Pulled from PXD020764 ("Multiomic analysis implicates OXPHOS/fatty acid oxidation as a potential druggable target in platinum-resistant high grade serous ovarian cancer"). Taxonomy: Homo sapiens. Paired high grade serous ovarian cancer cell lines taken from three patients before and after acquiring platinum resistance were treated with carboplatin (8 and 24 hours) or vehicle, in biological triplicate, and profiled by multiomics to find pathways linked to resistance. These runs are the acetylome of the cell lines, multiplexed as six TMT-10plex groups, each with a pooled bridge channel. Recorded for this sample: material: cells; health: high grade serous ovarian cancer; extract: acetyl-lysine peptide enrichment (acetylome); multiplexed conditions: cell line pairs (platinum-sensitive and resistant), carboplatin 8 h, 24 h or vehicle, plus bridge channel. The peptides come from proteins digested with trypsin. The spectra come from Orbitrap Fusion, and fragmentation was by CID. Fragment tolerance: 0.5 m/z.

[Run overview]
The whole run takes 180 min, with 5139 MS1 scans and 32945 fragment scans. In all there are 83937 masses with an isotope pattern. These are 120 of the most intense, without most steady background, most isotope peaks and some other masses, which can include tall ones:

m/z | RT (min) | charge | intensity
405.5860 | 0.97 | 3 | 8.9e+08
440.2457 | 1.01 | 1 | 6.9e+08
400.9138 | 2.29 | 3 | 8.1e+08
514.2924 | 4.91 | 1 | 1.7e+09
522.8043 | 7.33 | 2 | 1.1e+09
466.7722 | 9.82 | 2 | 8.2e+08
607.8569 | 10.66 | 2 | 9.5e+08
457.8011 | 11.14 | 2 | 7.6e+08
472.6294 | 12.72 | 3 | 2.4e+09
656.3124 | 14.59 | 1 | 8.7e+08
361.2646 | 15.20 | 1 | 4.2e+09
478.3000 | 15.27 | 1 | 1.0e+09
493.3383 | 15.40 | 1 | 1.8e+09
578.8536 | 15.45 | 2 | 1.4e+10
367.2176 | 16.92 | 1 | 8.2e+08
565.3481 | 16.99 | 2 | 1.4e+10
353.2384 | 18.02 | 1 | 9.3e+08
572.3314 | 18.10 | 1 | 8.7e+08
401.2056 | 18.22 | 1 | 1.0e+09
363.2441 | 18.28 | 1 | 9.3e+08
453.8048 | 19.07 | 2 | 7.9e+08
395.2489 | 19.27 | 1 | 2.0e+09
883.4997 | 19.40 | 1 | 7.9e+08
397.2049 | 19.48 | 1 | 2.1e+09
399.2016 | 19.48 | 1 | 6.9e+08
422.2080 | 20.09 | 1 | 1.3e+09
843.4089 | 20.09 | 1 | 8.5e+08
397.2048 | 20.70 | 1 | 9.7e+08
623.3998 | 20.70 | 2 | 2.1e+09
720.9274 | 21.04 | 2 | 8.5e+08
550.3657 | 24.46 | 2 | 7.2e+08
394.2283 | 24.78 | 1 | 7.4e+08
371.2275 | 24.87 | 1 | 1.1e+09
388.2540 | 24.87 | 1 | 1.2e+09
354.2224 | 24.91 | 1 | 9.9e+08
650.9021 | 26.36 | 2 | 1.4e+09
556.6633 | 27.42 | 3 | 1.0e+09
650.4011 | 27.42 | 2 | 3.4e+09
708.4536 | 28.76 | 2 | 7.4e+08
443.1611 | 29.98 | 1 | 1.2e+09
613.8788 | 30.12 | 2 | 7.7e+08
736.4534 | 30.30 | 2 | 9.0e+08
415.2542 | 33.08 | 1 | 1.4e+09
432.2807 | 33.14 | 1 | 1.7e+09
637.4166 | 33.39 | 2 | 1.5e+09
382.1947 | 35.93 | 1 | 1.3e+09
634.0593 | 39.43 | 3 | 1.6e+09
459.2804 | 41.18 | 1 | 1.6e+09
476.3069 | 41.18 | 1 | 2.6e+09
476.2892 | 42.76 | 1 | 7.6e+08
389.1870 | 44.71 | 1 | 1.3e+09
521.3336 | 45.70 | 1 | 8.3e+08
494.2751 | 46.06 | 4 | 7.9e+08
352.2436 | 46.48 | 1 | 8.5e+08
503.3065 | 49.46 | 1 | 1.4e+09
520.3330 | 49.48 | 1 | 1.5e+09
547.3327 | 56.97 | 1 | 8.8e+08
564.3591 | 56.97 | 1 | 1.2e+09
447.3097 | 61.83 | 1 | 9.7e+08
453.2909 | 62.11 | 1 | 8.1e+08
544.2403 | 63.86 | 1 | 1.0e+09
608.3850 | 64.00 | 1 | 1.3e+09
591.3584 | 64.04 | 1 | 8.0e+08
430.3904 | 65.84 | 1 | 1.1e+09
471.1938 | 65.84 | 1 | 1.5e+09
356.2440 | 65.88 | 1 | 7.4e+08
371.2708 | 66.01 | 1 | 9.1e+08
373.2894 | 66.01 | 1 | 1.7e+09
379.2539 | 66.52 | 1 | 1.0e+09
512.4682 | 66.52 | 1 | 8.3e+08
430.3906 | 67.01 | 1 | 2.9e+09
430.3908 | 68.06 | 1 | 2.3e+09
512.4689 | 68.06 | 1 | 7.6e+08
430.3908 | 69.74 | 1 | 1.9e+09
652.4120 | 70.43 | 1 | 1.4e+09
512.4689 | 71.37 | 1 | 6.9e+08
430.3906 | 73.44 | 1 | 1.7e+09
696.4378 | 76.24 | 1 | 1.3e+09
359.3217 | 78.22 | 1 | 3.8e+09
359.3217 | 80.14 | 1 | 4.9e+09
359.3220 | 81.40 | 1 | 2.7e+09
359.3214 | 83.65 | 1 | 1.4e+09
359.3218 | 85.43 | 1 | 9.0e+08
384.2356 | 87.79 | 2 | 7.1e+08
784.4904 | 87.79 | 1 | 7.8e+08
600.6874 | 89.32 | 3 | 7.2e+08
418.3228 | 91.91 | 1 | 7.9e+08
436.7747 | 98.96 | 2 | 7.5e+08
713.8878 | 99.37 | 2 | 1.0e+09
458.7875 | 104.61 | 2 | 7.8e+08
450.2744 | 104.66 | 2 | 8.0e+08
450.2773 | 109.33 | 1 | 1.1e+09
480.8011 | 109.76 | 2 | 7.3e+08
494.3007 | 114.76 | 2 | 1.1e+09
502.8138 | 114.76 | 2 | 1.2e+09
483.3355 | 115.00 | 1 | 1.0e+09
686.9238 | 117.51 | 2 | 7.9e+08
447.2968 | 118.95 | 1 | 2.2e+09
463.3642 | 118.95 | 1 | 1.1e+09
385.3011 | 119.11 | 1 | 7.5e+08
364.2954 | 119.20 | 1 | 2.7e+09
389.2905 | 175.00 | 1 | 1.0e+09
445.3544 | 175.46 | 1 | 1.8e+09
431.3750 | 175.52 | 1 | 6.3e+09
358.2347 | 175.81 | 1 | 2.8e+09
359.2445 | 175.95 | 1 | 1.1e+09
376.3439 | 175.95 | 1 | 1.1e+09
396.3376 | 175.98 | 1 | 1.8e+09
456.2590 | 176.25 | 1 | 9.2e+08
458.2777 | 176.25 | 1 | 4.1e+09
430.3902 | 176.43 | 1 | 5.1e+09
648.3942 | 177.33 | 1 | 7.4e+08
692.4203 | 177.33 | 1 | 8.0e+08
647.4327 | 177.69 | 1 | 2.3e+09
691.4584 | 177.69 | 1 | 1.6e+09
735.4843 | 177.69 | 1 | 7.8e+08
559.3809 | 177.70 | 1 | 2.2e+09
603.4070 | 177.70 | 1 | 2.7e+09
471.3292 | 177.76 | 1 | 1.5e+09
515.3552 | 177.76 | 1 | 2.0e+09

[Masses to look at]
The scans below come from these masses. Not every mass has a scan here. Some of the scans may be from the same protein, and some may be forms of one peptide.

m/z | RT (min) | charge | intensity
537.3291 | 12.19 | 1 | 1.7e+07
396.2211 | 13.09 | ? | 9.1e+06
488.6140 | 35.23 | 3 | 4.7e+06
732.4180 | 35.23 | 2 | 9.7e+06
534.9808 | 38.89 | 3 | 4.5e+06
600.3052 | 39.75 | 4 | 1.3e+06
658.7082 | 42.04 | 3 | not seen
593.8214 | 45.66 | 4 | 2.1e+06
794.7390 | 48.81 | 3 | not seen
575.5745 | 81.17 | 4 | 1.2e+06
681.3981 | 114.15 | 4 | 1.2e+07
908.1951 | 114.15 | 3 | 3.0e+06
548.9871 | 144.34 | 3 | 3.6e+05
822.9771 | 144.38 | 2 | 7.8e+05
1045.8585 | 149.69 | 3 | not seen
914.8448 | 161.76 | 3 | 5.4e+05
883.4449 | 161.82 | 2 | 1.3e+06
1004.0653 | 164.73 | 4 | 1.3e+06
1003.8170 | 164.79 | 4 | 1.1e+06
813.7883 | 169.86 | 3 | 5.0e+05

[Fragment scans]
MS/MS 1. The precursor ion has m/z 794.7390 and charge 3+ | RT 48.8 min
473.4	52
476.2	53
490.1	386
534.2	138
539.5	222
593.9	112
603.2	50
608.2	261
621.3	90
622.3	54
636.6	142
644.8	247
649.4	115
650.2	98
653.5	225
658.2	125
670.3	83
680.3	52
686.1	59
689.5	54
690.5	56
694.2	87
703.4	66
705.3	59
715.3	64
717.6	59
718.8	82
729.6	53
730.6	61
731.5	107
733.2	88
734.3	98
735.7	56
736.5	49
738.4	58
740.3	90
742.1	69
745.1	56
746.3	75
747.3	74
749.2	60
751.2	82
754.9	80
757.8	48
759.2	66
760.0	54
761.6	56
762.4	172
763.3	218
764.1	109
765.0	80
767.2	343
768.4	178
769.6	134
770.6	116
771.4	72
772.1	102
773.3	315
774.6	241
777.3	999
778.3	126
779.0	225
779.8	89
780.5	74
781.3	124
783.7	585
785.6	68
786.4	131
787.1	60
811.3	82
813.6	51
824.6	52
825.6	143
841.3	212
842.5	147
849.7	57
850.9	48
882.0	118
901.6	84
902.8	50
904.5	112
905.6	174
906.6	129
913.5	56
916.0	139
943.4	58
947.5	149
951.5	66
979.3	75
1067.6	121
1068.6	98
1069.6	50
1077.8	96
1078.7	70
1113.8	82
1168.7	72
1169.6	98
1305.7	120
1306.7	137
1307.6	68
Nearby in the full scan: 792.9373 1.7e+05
Rank 1: [TMT6plex]-ELMTHHVHTYGLIMGGSNR
Posterior probability: 0.99
Fragment matches:
490.1 y5+ or b6++
534.2 y10++
539.5 b7++
621.3 y6+
653.5 y12++
734.3 y7+
841.3 b5+
904.5 y9+
1067.6 y10+
1068.6 y10+ isotope
1168.7 y11+
1305.7 y12+

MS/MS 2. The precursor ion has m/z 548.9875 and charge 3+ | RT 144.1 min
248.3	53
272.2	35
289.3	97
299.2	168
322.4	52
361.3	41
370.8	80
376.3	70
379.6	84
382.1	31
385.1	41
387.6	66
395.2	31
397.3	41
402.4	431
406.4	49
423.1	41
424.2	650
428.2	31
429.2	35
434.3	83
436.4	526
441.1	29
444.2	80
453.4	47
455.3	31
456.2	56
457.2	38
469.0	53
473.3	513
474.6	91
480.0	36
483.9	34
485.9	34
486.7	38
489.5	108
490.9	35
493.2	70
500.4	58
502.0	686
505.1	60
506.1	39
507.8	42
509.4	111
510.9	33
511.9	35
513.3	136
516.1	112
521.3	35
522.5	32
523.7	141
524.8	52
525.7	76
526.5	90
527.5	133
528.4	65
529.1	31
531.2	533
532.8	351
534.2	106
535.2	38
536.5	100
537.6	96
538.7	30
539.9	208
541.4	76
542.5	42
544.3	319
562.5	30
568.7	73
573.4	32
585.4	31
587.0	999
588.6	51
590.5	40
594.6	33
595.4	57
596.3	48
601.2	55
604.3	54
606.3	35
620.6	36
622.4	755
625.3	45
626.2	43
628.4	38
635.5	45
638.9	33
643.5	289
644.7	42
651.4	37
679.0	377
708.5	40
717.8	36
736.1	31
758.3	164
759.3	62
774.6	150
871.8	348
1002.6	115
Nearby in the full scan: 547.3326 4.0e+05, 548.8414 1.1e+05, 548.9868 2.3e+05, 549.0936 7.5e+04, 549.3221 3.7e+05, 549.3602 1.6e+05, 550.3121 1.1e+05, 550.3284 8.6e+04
Rank 1: [TMT6plex]-LGWTALMVAAINR
Posterior probability: 0.99
Fragment matches:
289.3 y2+
402.4 y3+
436.4 b6++
444.2 y8++
473.3 y4+
502.0 b7++
526.5 y5-H2O+
527.5 y5-NH3+
544.3 y5+
587.0 b9++
622.4 b10++
643.5 y6+
679.0 b11++
758.3 b5+
759.3 b5+ isotope
774.6 y7+
871.8 b6+
1002.6 b7+

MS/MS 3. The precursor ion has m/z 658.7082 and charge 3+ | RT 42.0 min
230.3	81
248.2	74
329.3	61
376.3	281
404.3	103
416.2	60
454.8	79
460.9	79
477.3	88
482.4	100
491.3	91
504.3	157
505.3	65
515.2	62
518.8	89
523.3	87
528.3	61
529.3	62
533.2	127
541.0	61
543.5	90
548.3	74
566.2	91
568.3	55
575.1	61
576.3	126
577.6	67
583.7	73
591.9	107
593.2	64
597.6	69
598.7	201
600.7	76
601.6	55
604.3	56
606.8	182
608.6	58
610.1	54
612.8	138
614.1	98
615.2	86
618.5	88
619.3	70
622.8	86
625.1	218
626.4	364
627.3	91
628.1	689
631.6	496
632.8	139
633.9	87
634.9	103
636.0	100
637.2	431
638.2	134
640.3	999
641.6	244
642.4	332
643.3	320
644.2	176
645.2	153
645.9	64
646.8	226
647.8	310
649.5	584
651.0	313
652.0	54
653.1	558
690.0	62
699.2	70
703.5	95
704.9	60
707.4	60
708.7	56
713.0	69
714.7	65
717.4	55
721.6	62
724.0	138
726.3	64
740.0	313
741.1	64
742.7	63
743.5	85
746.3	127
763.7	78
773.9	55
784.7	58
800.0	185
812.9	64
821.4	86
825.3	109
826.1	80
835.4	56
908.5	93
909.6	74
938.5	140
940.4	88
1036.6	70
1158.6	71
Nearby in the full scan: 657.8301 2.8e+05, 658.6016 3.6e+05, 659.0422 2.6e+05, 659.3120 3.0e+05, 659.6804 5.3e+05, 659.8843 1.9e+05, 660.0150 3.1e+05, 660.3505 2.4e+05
Rank 1: [TMT6plex]-VPQK[Acetyl]TIQEM[Oxidation]QQK[TMT6plex]
Posterior probability: 0.90
Fragment matches:
329.3 b1+
376.3 y1+
504.3 y2+
505.3 y2+ isotope
518.8 y6++
598.7 b8++
653.1 prec-H2O+++
800.0 b11++
908.5 y5+
938.5 b6+
1036.6 y6+

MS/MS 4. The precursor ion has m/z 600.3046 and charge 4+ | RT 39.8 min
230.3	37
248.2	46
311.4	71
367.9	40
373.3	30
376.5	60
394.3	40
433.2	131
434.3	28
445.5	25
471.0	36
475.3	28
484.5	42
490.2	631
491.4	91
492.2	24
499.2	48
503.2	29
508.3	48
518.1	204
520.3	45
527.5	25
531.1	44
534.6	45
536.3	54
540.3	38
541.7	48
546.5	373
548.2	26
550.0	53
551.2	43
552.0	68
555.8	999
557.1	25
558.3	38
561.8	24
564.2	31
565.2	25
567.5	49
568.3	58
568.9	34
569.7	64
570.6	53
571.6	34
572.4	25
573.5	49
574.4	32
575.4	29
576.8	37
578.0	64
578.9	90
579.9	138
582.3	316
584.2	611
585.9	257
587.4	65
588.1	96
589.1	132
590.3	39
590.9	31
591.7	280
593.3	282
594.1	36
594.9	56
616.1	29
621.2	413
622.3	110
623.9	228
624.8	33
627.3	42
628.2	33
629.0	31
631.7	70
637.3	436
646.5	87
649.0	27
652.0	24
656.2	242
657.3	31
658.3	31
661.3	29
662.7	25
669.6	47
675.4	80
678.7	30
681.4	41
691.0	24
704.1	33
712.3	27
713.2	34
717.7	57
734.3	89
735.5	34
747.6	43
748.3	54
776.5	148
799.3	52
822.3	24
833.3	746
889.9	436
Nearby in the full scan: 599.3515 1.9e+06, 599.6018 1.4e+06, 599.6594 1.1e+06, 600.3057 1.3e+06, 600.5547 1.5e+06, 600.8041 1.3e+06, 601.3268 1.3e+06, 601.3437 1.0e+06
Rank 1: [TMT6plex]-ELM[Oxidation]THHVHTYGLIMGGSNR
Posterior probability: 0.90
Fragment matches:
433.2 y4+
434.3 y4+ isotope
490.2 y5+
491.4 y5+ isotope
518.1 b11+++
555.8 b12+++
621.2 y6+
622.3 y6+ isotope
637.3 b14+++
656.2 b15+++
734.3 y7+
735.5 y7+ isotope
776.5 b11++
833.3 b12++
889.9 b13++

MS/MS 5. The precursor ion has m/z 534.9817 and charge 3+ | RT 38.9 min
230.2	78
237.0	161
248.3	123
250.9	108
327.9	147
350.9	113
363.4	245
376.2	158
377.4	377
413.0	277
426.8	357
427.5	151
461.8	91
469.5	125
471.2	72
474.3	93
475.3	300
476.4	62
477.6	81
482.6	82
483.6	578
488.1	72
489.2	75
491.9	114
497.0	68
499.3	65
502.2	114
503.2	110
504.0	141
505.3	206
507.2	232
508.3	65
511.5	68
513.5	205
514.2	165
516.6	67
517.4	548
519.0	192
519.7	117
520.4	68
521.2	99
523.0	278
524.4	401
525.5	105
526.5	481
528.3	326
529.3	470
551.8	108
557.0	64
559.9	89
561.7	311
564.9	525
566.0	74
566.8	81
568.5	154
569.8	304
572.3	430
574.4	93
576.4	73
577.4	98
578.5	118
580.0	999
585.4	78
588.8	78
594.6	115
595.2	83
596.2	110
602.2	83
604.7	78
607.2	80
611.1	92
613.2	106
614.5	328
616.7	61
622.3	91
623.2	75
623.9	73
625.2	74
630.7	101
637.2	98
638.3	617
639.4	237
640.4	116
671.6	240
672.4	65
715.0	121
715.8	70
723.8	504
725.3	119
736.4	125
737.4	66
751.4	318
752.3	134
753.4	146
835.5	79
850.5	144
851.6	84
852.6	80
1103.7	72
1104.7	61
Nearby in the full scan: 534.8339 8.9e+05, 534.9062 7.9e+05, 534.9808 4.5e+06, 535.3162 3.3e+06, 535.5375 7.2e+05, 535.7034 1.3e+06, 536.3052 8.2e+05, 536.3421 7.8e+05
Rank 1: [TMT6plex]-RNPGVVIYVNSR
Posterior probability: 0.99
Fragment matches:
250.9 b2++
327.9 b4++
376.2 y3+ or y6++
377.4 b5++
426.8 b6++
475.3 y4+ or y8++
483.6 b7++
504.0 y9++
529.3 prec-H2O+++
564.9 b8++
614.5 b9++
638.3 y5+
639.4 y5+ isotope
671.6 b10++
715.0 b11++
736.4 b5-NH3+
737.4 b5-NH3+ isotope
751.4 y6+
752.3 y6+ isotope
753.4 b5+
835.5 b6-NH3+
850.5 y7+
851.6 y7+ isotope
1103.7 y10+
1104.7 y10+ isotope

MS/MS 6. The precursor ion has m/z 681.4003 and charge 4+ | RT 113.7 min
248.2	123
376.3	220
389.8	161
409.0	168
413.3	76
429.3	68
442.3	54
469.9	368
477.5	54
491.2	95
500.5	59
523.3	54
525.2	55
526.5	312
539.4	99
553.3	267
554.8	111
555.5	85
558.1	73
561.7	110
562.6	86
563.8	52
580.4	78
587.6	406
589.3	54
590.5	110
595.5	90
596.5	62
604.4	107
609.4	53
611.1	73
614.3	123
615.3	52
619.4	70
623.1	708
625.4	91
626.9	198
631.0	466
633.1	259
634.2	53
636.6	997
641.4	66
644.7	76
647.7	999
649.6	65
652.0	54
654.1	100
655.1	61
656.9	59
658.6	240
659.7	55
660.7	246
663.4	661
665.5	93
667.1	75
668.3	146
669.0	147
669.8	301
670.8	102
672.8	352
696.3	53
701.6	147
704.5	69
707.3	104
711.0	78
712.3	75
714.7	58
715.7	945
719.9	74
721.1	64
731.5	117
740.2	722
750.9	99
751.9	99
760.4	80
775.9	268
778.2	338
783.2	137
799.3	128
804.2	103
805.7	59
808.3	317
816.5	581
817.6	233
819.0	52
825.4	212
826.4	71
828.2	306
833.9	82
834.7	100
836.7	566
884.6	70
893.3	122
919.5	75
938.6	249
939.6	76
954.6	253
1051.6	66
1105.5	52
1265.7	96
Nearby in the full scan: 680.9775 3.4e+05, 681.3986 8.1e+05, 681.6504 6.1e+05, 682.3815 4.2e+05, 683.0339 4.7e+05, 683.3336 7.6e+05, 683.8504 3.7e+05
Rank 1: [TMT6plex]-ATFYLLIGNANAAK[TMT6plex]PDLDK[TMT6plex]
Posterior probability: 0.99
Fragment matches:
376.3 y1+
409.0 y5++
491.2 y2+
526.5 b7++
539.4 y11+++
587.6 y6++
604.4 y3+
623.1 y7++
647.7 b10++
658.6 y8++
704.5 b11++
712.3 b4+
715.7 y9++
740.2 b12++
750.9 y10++
775.9 b13++
808.3 y11++ or y18+++
816.5 y5+
817.6 y5+ isotope
825.4 b5+
826.4 b5+ isotope
836.7 y12++
893.3 y13++
938.6 b6+
939.6 b6+ isotope
1051.6 b7+

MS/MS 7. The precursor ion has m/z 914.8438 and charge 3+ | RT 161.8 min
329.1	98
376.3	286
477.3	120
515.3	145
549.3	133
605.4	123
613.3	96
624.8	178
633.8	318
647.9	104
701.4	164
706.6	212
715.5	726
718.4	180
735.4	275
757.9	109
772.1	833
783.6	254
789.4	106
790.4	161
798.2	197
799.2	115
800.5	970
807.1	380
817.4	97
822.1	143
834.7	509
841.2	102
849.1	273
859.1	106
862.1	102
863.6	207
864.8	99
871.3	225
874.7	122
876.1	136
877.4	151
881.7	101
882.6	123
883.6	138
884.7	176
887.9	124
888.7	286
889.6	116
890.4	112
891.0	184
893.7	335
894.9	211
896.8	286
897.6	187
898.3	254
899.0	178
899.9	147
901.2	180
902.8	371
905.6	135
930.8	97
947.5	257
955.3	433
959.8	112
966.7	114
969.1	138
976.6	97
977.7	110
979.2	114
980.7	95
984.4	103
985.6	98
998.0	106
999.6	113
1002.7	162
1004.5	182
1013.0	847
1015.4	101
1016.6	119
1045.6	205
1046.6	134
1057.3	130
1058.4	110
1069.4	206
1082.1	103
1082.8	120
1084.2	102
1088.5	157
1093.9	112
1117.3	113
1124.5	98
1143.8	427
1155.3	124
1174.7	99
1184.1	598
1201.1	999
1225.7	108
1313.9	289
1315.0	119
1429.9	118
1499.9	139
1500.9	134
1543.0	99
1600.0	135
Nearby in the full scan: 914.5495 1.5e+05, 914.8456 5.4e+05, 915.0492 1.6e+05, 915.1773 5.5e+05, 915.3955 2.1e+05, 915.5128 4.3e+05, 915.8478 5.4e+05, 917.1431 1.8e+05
Rank 1: [TMT6plex]-FRENLIYTYIGPVLVSVNPYR
Posterior probability: 0.99
Fragment matches:
549.3 y4+
633.8 b8++
715.5 b9++
718.4 y6-NH3+
735.4 y6+
772.1 b10++
800.5 b11++
834.7 y7+
849.1 b12++
871.3 y15++
947.5 y8+
955.3 b14++
984.4 y17++
1002.7 b6+
1143.8 y10+
1184.1 y20++
1201.1 y11+
1313.9 y12+
1315.0 y12+ isotope
1429.9 b9+
1543.0 b10+
1600.0 b11+

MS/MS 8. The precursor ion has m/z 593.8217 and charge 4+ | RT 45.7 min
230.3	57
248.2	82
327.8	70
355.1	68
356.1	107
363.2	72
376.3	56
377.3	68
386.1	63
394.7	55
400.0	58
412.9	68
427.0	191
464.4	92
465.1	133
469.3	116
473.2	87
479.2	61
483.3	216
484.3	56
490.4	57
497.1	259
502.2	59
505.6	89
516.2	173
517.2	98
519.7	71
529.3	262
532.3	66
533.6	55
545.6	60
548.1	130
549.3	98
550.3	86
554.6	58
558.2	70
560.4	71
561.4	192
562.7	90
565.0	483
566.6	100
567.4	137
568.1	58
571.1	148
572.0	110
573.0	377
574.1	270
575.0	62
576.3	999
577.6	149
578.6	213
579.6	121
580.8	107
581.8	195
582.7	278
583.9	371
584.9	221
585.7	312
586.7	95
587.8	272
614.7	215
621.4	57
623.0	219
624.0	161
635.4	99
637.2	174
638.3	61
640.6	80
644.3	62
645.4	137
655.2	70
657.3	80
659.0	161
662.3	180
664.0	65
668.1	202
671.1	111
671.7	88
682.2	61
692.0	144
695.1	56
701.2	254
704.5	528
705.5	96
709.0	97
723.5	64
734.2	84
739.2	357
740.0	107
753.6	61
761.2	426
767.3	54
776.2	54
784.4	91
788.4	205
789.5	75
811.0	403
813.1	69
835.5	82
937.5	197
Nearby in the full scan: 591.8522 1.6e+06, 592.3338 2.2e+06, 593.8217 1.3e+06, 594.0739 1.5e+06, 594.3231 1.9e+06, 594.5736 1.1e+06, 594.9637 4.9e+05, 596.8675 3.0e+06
Relative to scan 5, the neutral mass is about 769.33 Da heavier. The peaks in common include that scan's b5+, b6++, b8++ and b10++.
Rank 1: [TMT6plex]-RNPGVVIYVNSRPC[Carbamidomethyl]C[Carbamidomethyl]VPR
Posterior probability: 0.99
Fragment matches:
386.1 b1+
427.0 b6++
483.3 b2-NH3+ or b7++
565.0 b8++
623.0 y10++
671.7 b10++
704.5 y11++
753.6 b5+
761.2 y12++
788.4 y6+
789.5 y6+ isotope
835.5 b6-NH3+

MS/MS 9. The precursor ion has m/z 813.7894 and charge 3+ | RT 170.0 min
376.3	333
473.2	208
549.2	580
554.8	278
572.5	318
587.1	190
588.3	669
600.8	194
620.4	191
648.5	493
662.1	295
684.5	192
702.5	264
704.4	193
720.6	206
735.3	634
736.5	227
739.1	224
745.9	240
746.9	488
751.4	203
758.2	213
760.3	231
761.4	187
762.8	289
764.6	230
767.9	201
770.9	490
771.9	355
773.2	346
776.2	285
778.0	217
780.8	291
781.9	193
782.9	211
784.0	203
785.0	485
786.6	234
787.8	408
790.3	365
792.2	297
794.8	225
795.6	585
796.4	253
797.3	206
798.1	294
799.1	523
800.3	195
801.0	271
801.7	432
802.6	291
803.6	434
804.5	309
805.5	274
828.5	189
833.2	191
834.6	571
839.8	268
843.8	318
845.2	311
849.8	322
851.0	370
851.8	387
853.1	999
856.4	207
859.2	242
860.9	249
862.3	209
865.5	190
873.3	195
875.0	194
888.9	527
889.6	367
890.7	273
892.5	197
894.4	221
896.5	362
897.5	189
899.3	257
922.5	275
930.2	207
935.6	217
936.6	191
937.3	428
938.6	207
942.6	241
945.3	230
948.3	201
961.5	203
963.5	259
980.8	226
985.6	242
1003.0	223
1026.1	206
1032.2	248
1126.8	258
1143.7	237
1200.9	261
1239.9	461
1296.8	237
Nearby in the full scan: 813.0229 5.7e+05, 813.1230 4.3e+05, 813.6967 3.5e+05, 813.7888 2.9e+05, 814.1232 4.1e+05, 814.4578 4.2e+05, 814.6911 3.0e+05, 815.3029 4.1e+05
Against scan 7, the neutral mass is about 303.16 Da lighter. The peaks in common include that scan's y4+, y6+, y7+, y10+ and y11+. Shifted by that mass, divided by the ion's charge: that scan's b9+ to 1126.8 (b7+ here), b10+ to 1239.9 (b8+ here), b11+ to 1296.8 (b9+ here), b14++ to 803.6 (b12++ here).
Rank 1: [TMT6plex]-ENLIYTYIGPVLVSVNPYR
Posterior probability: 0.99
Fragment matches:
473.2 b2+
549.2 y4+
572.5 y10++
648.5 y5+
735.3 y6+
736.5 y6+ isotope
739.1 y13++
746.9 b11++
803.6 b12++
834.6 y7+
853.1 b13++
896.5 b14++
937.3 b15-H2O++
1126.8 b7+
1143.7 y10+
1200.9 y11+
1239.9 b8+
1296.8 b9+

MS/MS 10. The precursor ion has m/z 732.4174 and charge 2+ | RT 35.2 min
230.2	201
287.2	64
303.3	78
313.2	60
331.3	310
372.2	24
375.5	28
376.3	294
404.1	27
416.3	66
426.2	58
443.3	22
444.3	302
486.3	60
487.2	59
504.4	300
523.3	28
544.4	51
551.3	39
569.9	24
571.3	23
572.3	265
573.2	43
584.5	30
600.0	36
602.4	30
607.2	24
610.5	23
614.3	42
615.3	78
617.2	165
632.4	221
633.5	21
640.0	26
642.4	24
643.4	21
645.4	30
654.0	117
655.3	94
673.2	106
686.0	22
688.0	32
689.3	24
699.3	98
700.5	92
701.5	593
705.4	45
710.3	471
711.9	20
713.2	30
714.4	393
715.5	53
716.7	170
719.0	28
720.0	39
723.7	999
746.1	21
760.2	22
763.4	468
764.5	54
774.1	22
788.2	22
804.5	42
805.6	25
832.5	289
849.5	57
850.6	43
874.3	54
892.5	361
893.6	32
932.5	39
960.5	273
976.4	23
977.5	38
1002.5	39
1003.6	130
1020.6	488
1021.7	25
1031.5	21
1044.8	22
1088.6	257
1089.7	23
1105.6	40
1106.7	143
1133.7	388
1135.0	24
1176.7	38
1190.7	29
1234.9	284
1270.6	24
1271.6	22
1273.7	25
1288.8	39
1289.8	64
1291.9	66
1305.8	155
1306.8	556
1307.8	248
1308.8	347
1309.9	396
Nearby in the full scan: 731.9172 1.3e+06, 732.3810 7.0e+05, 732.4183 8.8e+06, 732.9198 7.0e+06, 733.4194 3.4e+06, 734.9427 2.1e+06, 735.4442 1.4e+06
Rank 1: [TMT6plex]-TIQEMQQK[TMT6plex]
Posterior probability: 0.99
Fragment matches:
303.3 a1+
331.3 b1+
376.3 y1+
416.3 a2+
444.3 b2+
504.4 y2+
544.4 a3+
572.3 b3+
573.2 b3+ isotope
632.4 y3+
633.5 y3+ isotope
701.5 b4+
723.7 prec-H2O++
763.4 y4+
764.5 y4+ isotope
804.5 a5+
832.5 b5+
892.5 y5+
893.6 y5+ isotope
960.5 b6+
1002.5 y6-H2O+
1003.6 y6-NH3+
1020.6 y6+
1021.7 y6+ isotope
1088.6 b7+
1089.7 b7+ isotope
1133.7 y7+

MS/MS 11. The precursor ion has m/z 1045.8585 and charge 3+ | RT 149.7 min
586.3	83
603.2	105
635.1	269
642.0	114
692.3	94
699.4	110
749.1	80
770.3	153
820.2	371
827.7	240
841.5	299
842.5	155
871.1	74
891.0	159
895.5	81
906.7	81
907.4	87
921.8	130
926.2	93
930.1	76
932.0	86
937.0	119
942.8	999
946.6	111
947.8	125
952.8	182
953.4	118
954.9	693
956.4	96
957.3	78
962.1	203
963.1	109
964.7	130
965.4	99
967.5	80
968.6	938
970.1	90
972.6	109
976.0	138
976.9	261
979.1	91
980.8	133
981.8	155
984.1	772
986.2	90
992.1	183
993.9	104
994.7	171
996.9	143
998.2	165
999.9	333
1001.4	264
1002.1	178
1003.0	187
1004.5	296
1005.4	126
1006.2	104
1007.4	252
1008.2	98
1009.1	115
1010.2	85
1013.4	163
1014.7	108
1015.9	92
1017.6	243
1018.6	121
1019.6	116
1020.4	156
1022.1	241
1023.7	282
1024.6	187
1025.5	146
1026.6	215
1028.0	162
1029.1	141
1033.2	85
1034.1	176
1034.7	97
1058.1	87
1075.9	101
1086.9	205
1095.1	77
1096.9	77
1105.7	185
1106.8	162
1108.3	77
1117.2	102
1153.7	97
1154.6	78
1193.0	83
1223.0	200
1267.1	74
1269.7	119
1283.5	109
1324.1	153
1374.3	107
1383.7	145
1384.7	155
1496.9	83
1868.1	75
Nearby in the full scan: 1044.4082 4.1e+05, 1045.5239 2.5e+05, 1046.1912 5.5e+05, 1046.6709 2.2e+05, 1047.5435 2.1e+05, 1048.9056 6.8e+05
Rank 1: [TMT6plex]-VEQIAAIAQELNELDYYDSHNVNTR via the M+1 peak
Posterior probability: 0.60
Alternatives: [TMT6plex]-VEQIAAIAQELN[Deamidated]ELDYYDSHNVNTR, 0.20; [TMT6plex]-VEQIAAIAQ[Deamidated]ELNELDYYDSHNVNTR, 0.05
Fragment matches (top candidate):
699.4 b4+
749.1 y12++
820.2 b13++
827.7 y7+
942.8 y8+
954.9 b7+
1105.7 y9+
1106.8 y9+ isotope
1153.7 b9+
1154.6 b9+ isotope
1324.1 b21++
1383.7 y11+
1384.7 y11+ isotope
1496.9 y12+

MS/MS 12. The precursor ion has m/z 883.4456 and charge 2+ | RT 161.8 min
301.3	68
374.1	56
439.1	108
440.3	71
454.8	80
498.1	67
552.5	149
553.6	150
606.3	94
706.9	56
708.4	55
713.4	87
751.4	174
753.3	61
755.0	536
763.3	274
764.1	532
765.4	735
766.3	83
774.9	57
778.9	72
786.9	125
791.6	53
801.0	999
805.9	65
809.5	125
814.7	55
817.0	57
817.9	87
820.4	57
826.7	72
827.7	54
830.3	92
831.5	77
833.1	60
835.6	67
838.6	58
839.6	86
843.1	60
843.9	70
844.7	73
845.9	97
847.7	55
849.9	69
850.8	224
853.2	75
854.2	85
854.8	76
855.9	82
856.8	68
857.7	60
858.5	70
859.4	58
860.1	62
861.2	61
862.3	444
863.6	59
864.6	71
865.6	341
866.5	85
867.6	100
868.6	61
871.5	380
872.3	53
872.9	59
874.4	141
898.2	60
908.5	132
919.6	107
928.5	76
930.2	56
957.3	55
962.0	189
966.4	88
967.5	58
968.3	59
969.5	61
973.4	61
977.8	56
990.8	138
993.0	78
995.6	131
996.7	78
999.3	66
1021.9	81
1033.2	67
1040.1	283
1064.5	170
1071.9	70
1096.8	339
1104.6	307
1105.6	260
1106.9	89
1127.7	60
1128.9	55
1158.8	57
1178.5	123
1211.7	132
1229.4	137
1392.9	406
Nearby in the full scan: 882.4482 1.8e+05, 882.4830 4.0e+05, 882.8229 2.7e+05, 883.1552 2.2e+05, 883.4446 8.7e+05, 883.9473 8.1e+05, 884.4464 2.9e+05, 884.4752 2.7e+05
Rank 1: [TMT6plex]-AIMTYVSSFYHAF
Posterior probability: 0.99
Fragment matches:
301.3 b1+
374.1 y3+
753.3 y6-H2O+
765.4 b11++
791.6 b5-H2O+
801.0 b12++
809.5 b5+
858.5 y7+
874.4 prec-H2O++
908.5 b6+
995.6 b7+
996.7 b7+ isotope
1064.5 b8-H2O+
1211.7 b9-H2O+
1392.9 b10+

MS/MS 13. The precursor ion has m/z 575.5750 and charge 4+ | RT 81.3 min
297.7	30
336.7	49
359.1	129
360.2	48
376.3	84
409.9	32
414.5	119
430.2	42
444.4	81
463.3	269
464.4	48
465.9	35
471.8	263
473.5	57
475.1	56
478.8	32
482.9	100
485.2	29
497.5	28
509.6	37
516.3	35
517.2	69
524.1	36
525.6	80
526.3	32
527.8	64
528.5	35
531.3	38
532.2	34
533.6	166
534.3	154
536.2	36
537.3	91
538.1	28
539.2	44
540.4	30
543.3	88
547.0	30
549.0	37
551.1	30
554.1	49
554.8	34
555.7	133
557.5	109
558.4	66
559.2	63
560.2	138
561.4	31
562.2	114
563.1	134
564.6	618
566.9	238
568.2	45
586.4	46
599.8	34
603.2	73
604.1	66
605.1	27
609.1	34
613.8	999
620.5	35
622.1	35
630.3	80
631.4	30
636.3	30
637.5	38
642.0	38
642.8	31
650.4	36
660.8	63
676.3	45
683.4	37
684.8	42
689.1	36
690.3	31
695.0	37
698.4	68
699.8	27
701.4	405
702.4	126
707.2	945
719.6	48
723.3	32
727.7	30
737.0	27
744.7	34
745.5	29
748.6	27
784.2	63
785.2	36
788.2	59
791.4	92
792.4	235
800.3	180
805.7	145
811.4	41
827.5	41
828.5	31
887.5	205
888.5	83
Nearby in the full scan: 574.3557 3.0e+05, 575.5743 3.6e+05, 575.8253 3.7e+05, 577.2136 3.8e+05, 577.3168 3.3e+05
Rank 1: [TMT6plex]-VITSAWWVYHHQVSK[TMT6plex]
Posterior probability: 0.99
Fragment matches:
376.3 y1+
414.5 y5++
463.3 y2+
464.4 y2+ isotope
471.8 y9+++
482.9 y6++
533.6 y10+++
537.3 b7++ or b11+++
543.3 b3+
557.5 y11+++
562.2 y3+
564.6 y7++
613.8 y8++
630.3 b4+
631.4 b4+ isotope
690.3 y4+
701.4 b5+
702.4 b5+ isotope
707.2 y9++
800.3 y10++
805.7 b11++
827.5 y5+
887.5 b6+
888.5 b6+ isotope

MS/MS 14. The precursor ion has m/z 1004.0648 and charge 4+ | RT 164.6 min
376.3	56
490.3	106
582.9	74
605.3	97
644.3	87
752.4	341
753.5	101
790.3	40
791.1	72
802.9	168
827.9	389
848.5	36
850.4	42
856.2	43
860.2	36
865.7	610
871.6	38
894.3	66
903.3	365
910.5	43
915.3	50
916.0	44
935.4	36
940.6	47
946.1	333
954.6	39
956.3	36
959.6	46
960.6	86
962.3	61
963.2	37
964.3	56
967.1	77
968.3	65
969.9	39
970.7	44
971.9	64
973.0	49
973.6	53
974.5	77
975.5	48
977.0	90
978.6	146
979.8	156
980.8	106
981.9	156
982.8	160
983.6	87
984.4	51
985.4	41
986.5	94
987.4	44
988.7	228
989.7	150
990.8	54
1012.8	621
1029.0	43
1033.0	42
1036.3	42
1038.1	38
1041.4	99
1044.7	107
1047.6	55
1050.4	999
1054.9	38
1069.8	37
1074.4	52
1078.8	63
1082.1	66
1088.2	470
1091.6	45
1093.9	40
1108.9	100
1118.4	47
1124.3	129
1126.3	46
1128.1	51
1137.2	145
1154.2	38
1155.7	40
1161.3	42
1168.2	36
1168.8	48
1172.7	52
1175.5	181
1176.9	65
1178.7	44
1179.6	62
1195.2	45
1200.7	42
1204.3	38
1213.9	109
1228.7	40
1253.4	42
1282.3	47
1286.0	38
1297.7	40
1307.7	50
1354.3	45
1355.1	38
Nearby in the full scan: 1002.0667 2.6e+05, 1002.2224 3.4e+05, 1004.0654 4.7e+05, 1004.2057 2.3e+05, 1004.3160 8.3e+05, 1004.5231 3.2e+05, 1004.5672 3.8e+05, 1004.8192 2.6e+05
Rank 1: [TMT6plex]-SIVDYK[TMT6plex]PN[Deamidated]LDLLEQQHQLIQEALIFDNK[TMT6plex]
Posterior probability: 0.55
Alternatives: [TMT6plex]-SIVDYK[TMT6plex]PNLDLLEQQHQLIQEALIFDNK[TMT6plex] via the M+1 peak, 0.20; [TMT6plex]-SIVDYK[TMT6plex]PNLDLLEQ[Deamidated]QHQLIQEALIFDNK[TMT6plex], 0.10
Fragment matches (top candidate):
376.3 y1+
490.3 y2+
605.3 y3+
644.3 b4+
752.4 y4+
753.5 y4+ isotope
802.9 b10++
827.9 b17+++
865.7 y5+ or b18+++
903.3 b19+++
946.1 b20+++
960.6 y6-H2O+
978.6 y6+
1012.8 b22+++
1044.7 b14++
1050.4 b23+++
1088.2 b24+++
1108.9 b15++
1124.3 y24+++
1137.2 b25+++
1175.5 b26+++
1178.7 y8+

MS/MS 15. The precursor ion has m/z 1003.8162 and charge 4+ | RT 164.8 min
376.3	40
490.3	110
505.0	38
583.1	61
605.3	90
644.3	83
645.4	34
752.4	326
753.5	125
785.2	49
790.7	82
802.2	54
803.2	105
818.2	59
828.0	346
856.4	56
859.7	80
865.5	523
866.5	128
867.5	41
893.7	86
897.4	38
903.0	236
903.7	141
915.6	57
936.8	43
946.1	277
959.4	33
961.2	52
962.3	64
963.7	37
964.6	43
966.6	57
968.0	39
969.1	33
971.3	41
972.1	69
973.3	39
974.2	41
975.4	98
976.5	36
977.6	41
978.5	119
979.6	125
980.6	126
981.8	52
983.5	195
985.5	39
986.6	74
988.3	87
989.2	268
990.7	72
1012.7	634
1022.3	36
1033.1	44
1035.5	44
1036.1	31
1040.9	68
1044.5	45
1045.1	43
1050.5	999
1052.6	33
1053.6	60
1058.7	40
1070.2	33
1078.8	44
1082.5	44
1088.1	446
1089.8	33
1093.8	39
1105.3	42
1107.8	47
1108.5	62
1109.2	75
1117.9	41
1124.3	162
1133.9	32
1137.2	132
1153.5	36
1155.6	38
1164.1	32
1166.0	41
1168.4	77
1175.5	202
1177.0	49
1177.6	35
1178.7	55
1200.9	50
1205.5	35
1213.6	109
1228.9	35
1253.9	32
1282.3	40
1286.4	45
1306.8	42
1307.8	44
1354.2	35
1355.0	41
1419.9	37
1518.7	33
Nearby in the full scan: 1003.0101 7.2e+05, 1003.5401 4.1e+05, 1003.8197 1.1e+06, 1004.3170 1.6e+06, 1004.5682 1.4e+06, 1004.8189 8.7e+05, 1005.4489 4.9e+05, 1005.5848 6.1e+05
Rank 1: [TMT6plex]-SIVDYK[TMT6plex]PNLDLLEQQHQLIQEALIFDNK[TMT6plex]
Posterior probability: 0.99
Fragment matches:
376.3 y1+
490.3 y2+
605.3 y3+
644.3 b4+
645.4 b4+ isotope
752.4 y4+
753.5 y4+ isotope
865.5 y5+
866.5 y5+ isotope
903.0 b19+++
963.7 y14++
978.5 y6+
1012.7 b22+++
1178.7 y8+
1306.8 y9+
1419.9 y10+

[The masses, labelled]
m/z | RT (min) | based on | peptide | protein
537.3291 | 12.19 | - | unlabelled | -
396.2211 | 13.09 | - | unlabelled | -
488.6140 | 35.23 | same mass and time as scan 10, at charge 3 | [TMT6plex]-TIQEMQQK[TMT6plex] | ACTN4
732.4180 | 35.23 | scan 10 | [TMT6plex]-TIQEMQQK[TMT6plex] | ACTN4
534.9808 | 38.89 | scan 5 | [TMT6plex]-RNPGVVIYVNSR | MRPL43
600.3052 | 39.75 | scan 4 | [TMT6plex]-ELM[Oxidation]THHVHTYGLIMGGSNR | DDX18
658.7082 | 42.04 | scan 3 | [TMT6plex]-VPQK[Acetyl]TIQEM[Oxidation]QQK[TMT6plex] | ACTN4
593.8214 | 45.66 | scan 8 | [TMT6plex]-RNPGVVIYVNSRPC[Carbamidomethyl]C[Carbamidomethyl]VPR | MRPL43
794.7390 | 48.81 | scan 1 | [TMT6plex]-ELMTHHVHTYGLIMGGSNR | DDX18
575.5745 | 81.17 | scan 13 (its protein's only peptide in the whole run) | [TMT6plex]-VITSAWWVYHHQVSK[TMT6plex] | NEMF (rests on one peptide)
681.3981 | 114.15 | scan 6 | [TMT6plex]-ATFYLLIGNANAAK[TMT6plex]PDLDK[TMT6plex] | TOMM70
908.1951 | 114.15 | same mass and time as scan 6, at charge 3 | [TMT6plex]-ATFYLLIGNANAAK[TMT6plex]PDLDK[TMT6plex] | TOMM70
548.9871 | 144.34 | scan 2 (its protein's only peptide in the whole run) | [TMT6plex]-LGWTALMVAAINR | CLPB (rests on one peptide)
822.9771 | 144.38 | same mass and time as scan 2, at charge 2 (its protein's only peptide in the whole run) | [TMT6plex]-LGWTALMVAAINR | CLPB (rests on one peptide)
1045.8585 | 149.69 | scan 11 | [TMT6plex]-VEQIAAIAQELNELDYYDSHNVNTR via the M+1 peak (modification uncertain) | ACTN4
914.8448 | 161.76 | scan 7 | [TMT6plex]-FRENLIYTYIGPVLVSVNPYR | MYO1C
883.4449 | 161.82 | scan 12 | [TMT6plex]-AIMTYVSSFYHAF | ACTN4 (or a close relative)
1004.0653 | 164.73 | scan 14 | [TMT6plex]-SIVDYK[TMT6plex]PN[Deamidated]LDLLEQQHQLIQEALIFDNK[TMT6plex] (modification uncertain) | ACTN4
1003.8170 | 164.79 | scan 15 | [TMT6plex]-SIVDYK[TMT6plex]PNLDLLEQQHQLIQEALIFDNK[TMT6plex] | ACTN4
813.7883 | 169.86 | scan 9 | [TMT6plex]-ENLIYTYIGPVLVSVNPYR | MYO1C

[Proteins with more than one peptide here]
- Scans 3, 10, 11, 12, 14 and 15: 5 peptides of Alpha-actinin-4 (ACTN4, O43707). These scans cover residues 256-268, 320-331, 470-494 and 696-723 of its 911 residues. 1 of the peptides could also come from a close relative.
- Scans 5 and 8: 2 peptides of Large ribosomal subunit protein mL43 (MRPL43, Q8N983). These scans cover residues 57-74 of its 215 residues.
- Scans 7 and 9: 2 peptides of Unconventional myosin-Ic (MYO1C, O00159). These scans cover residues 71-91 of its 1063 residues.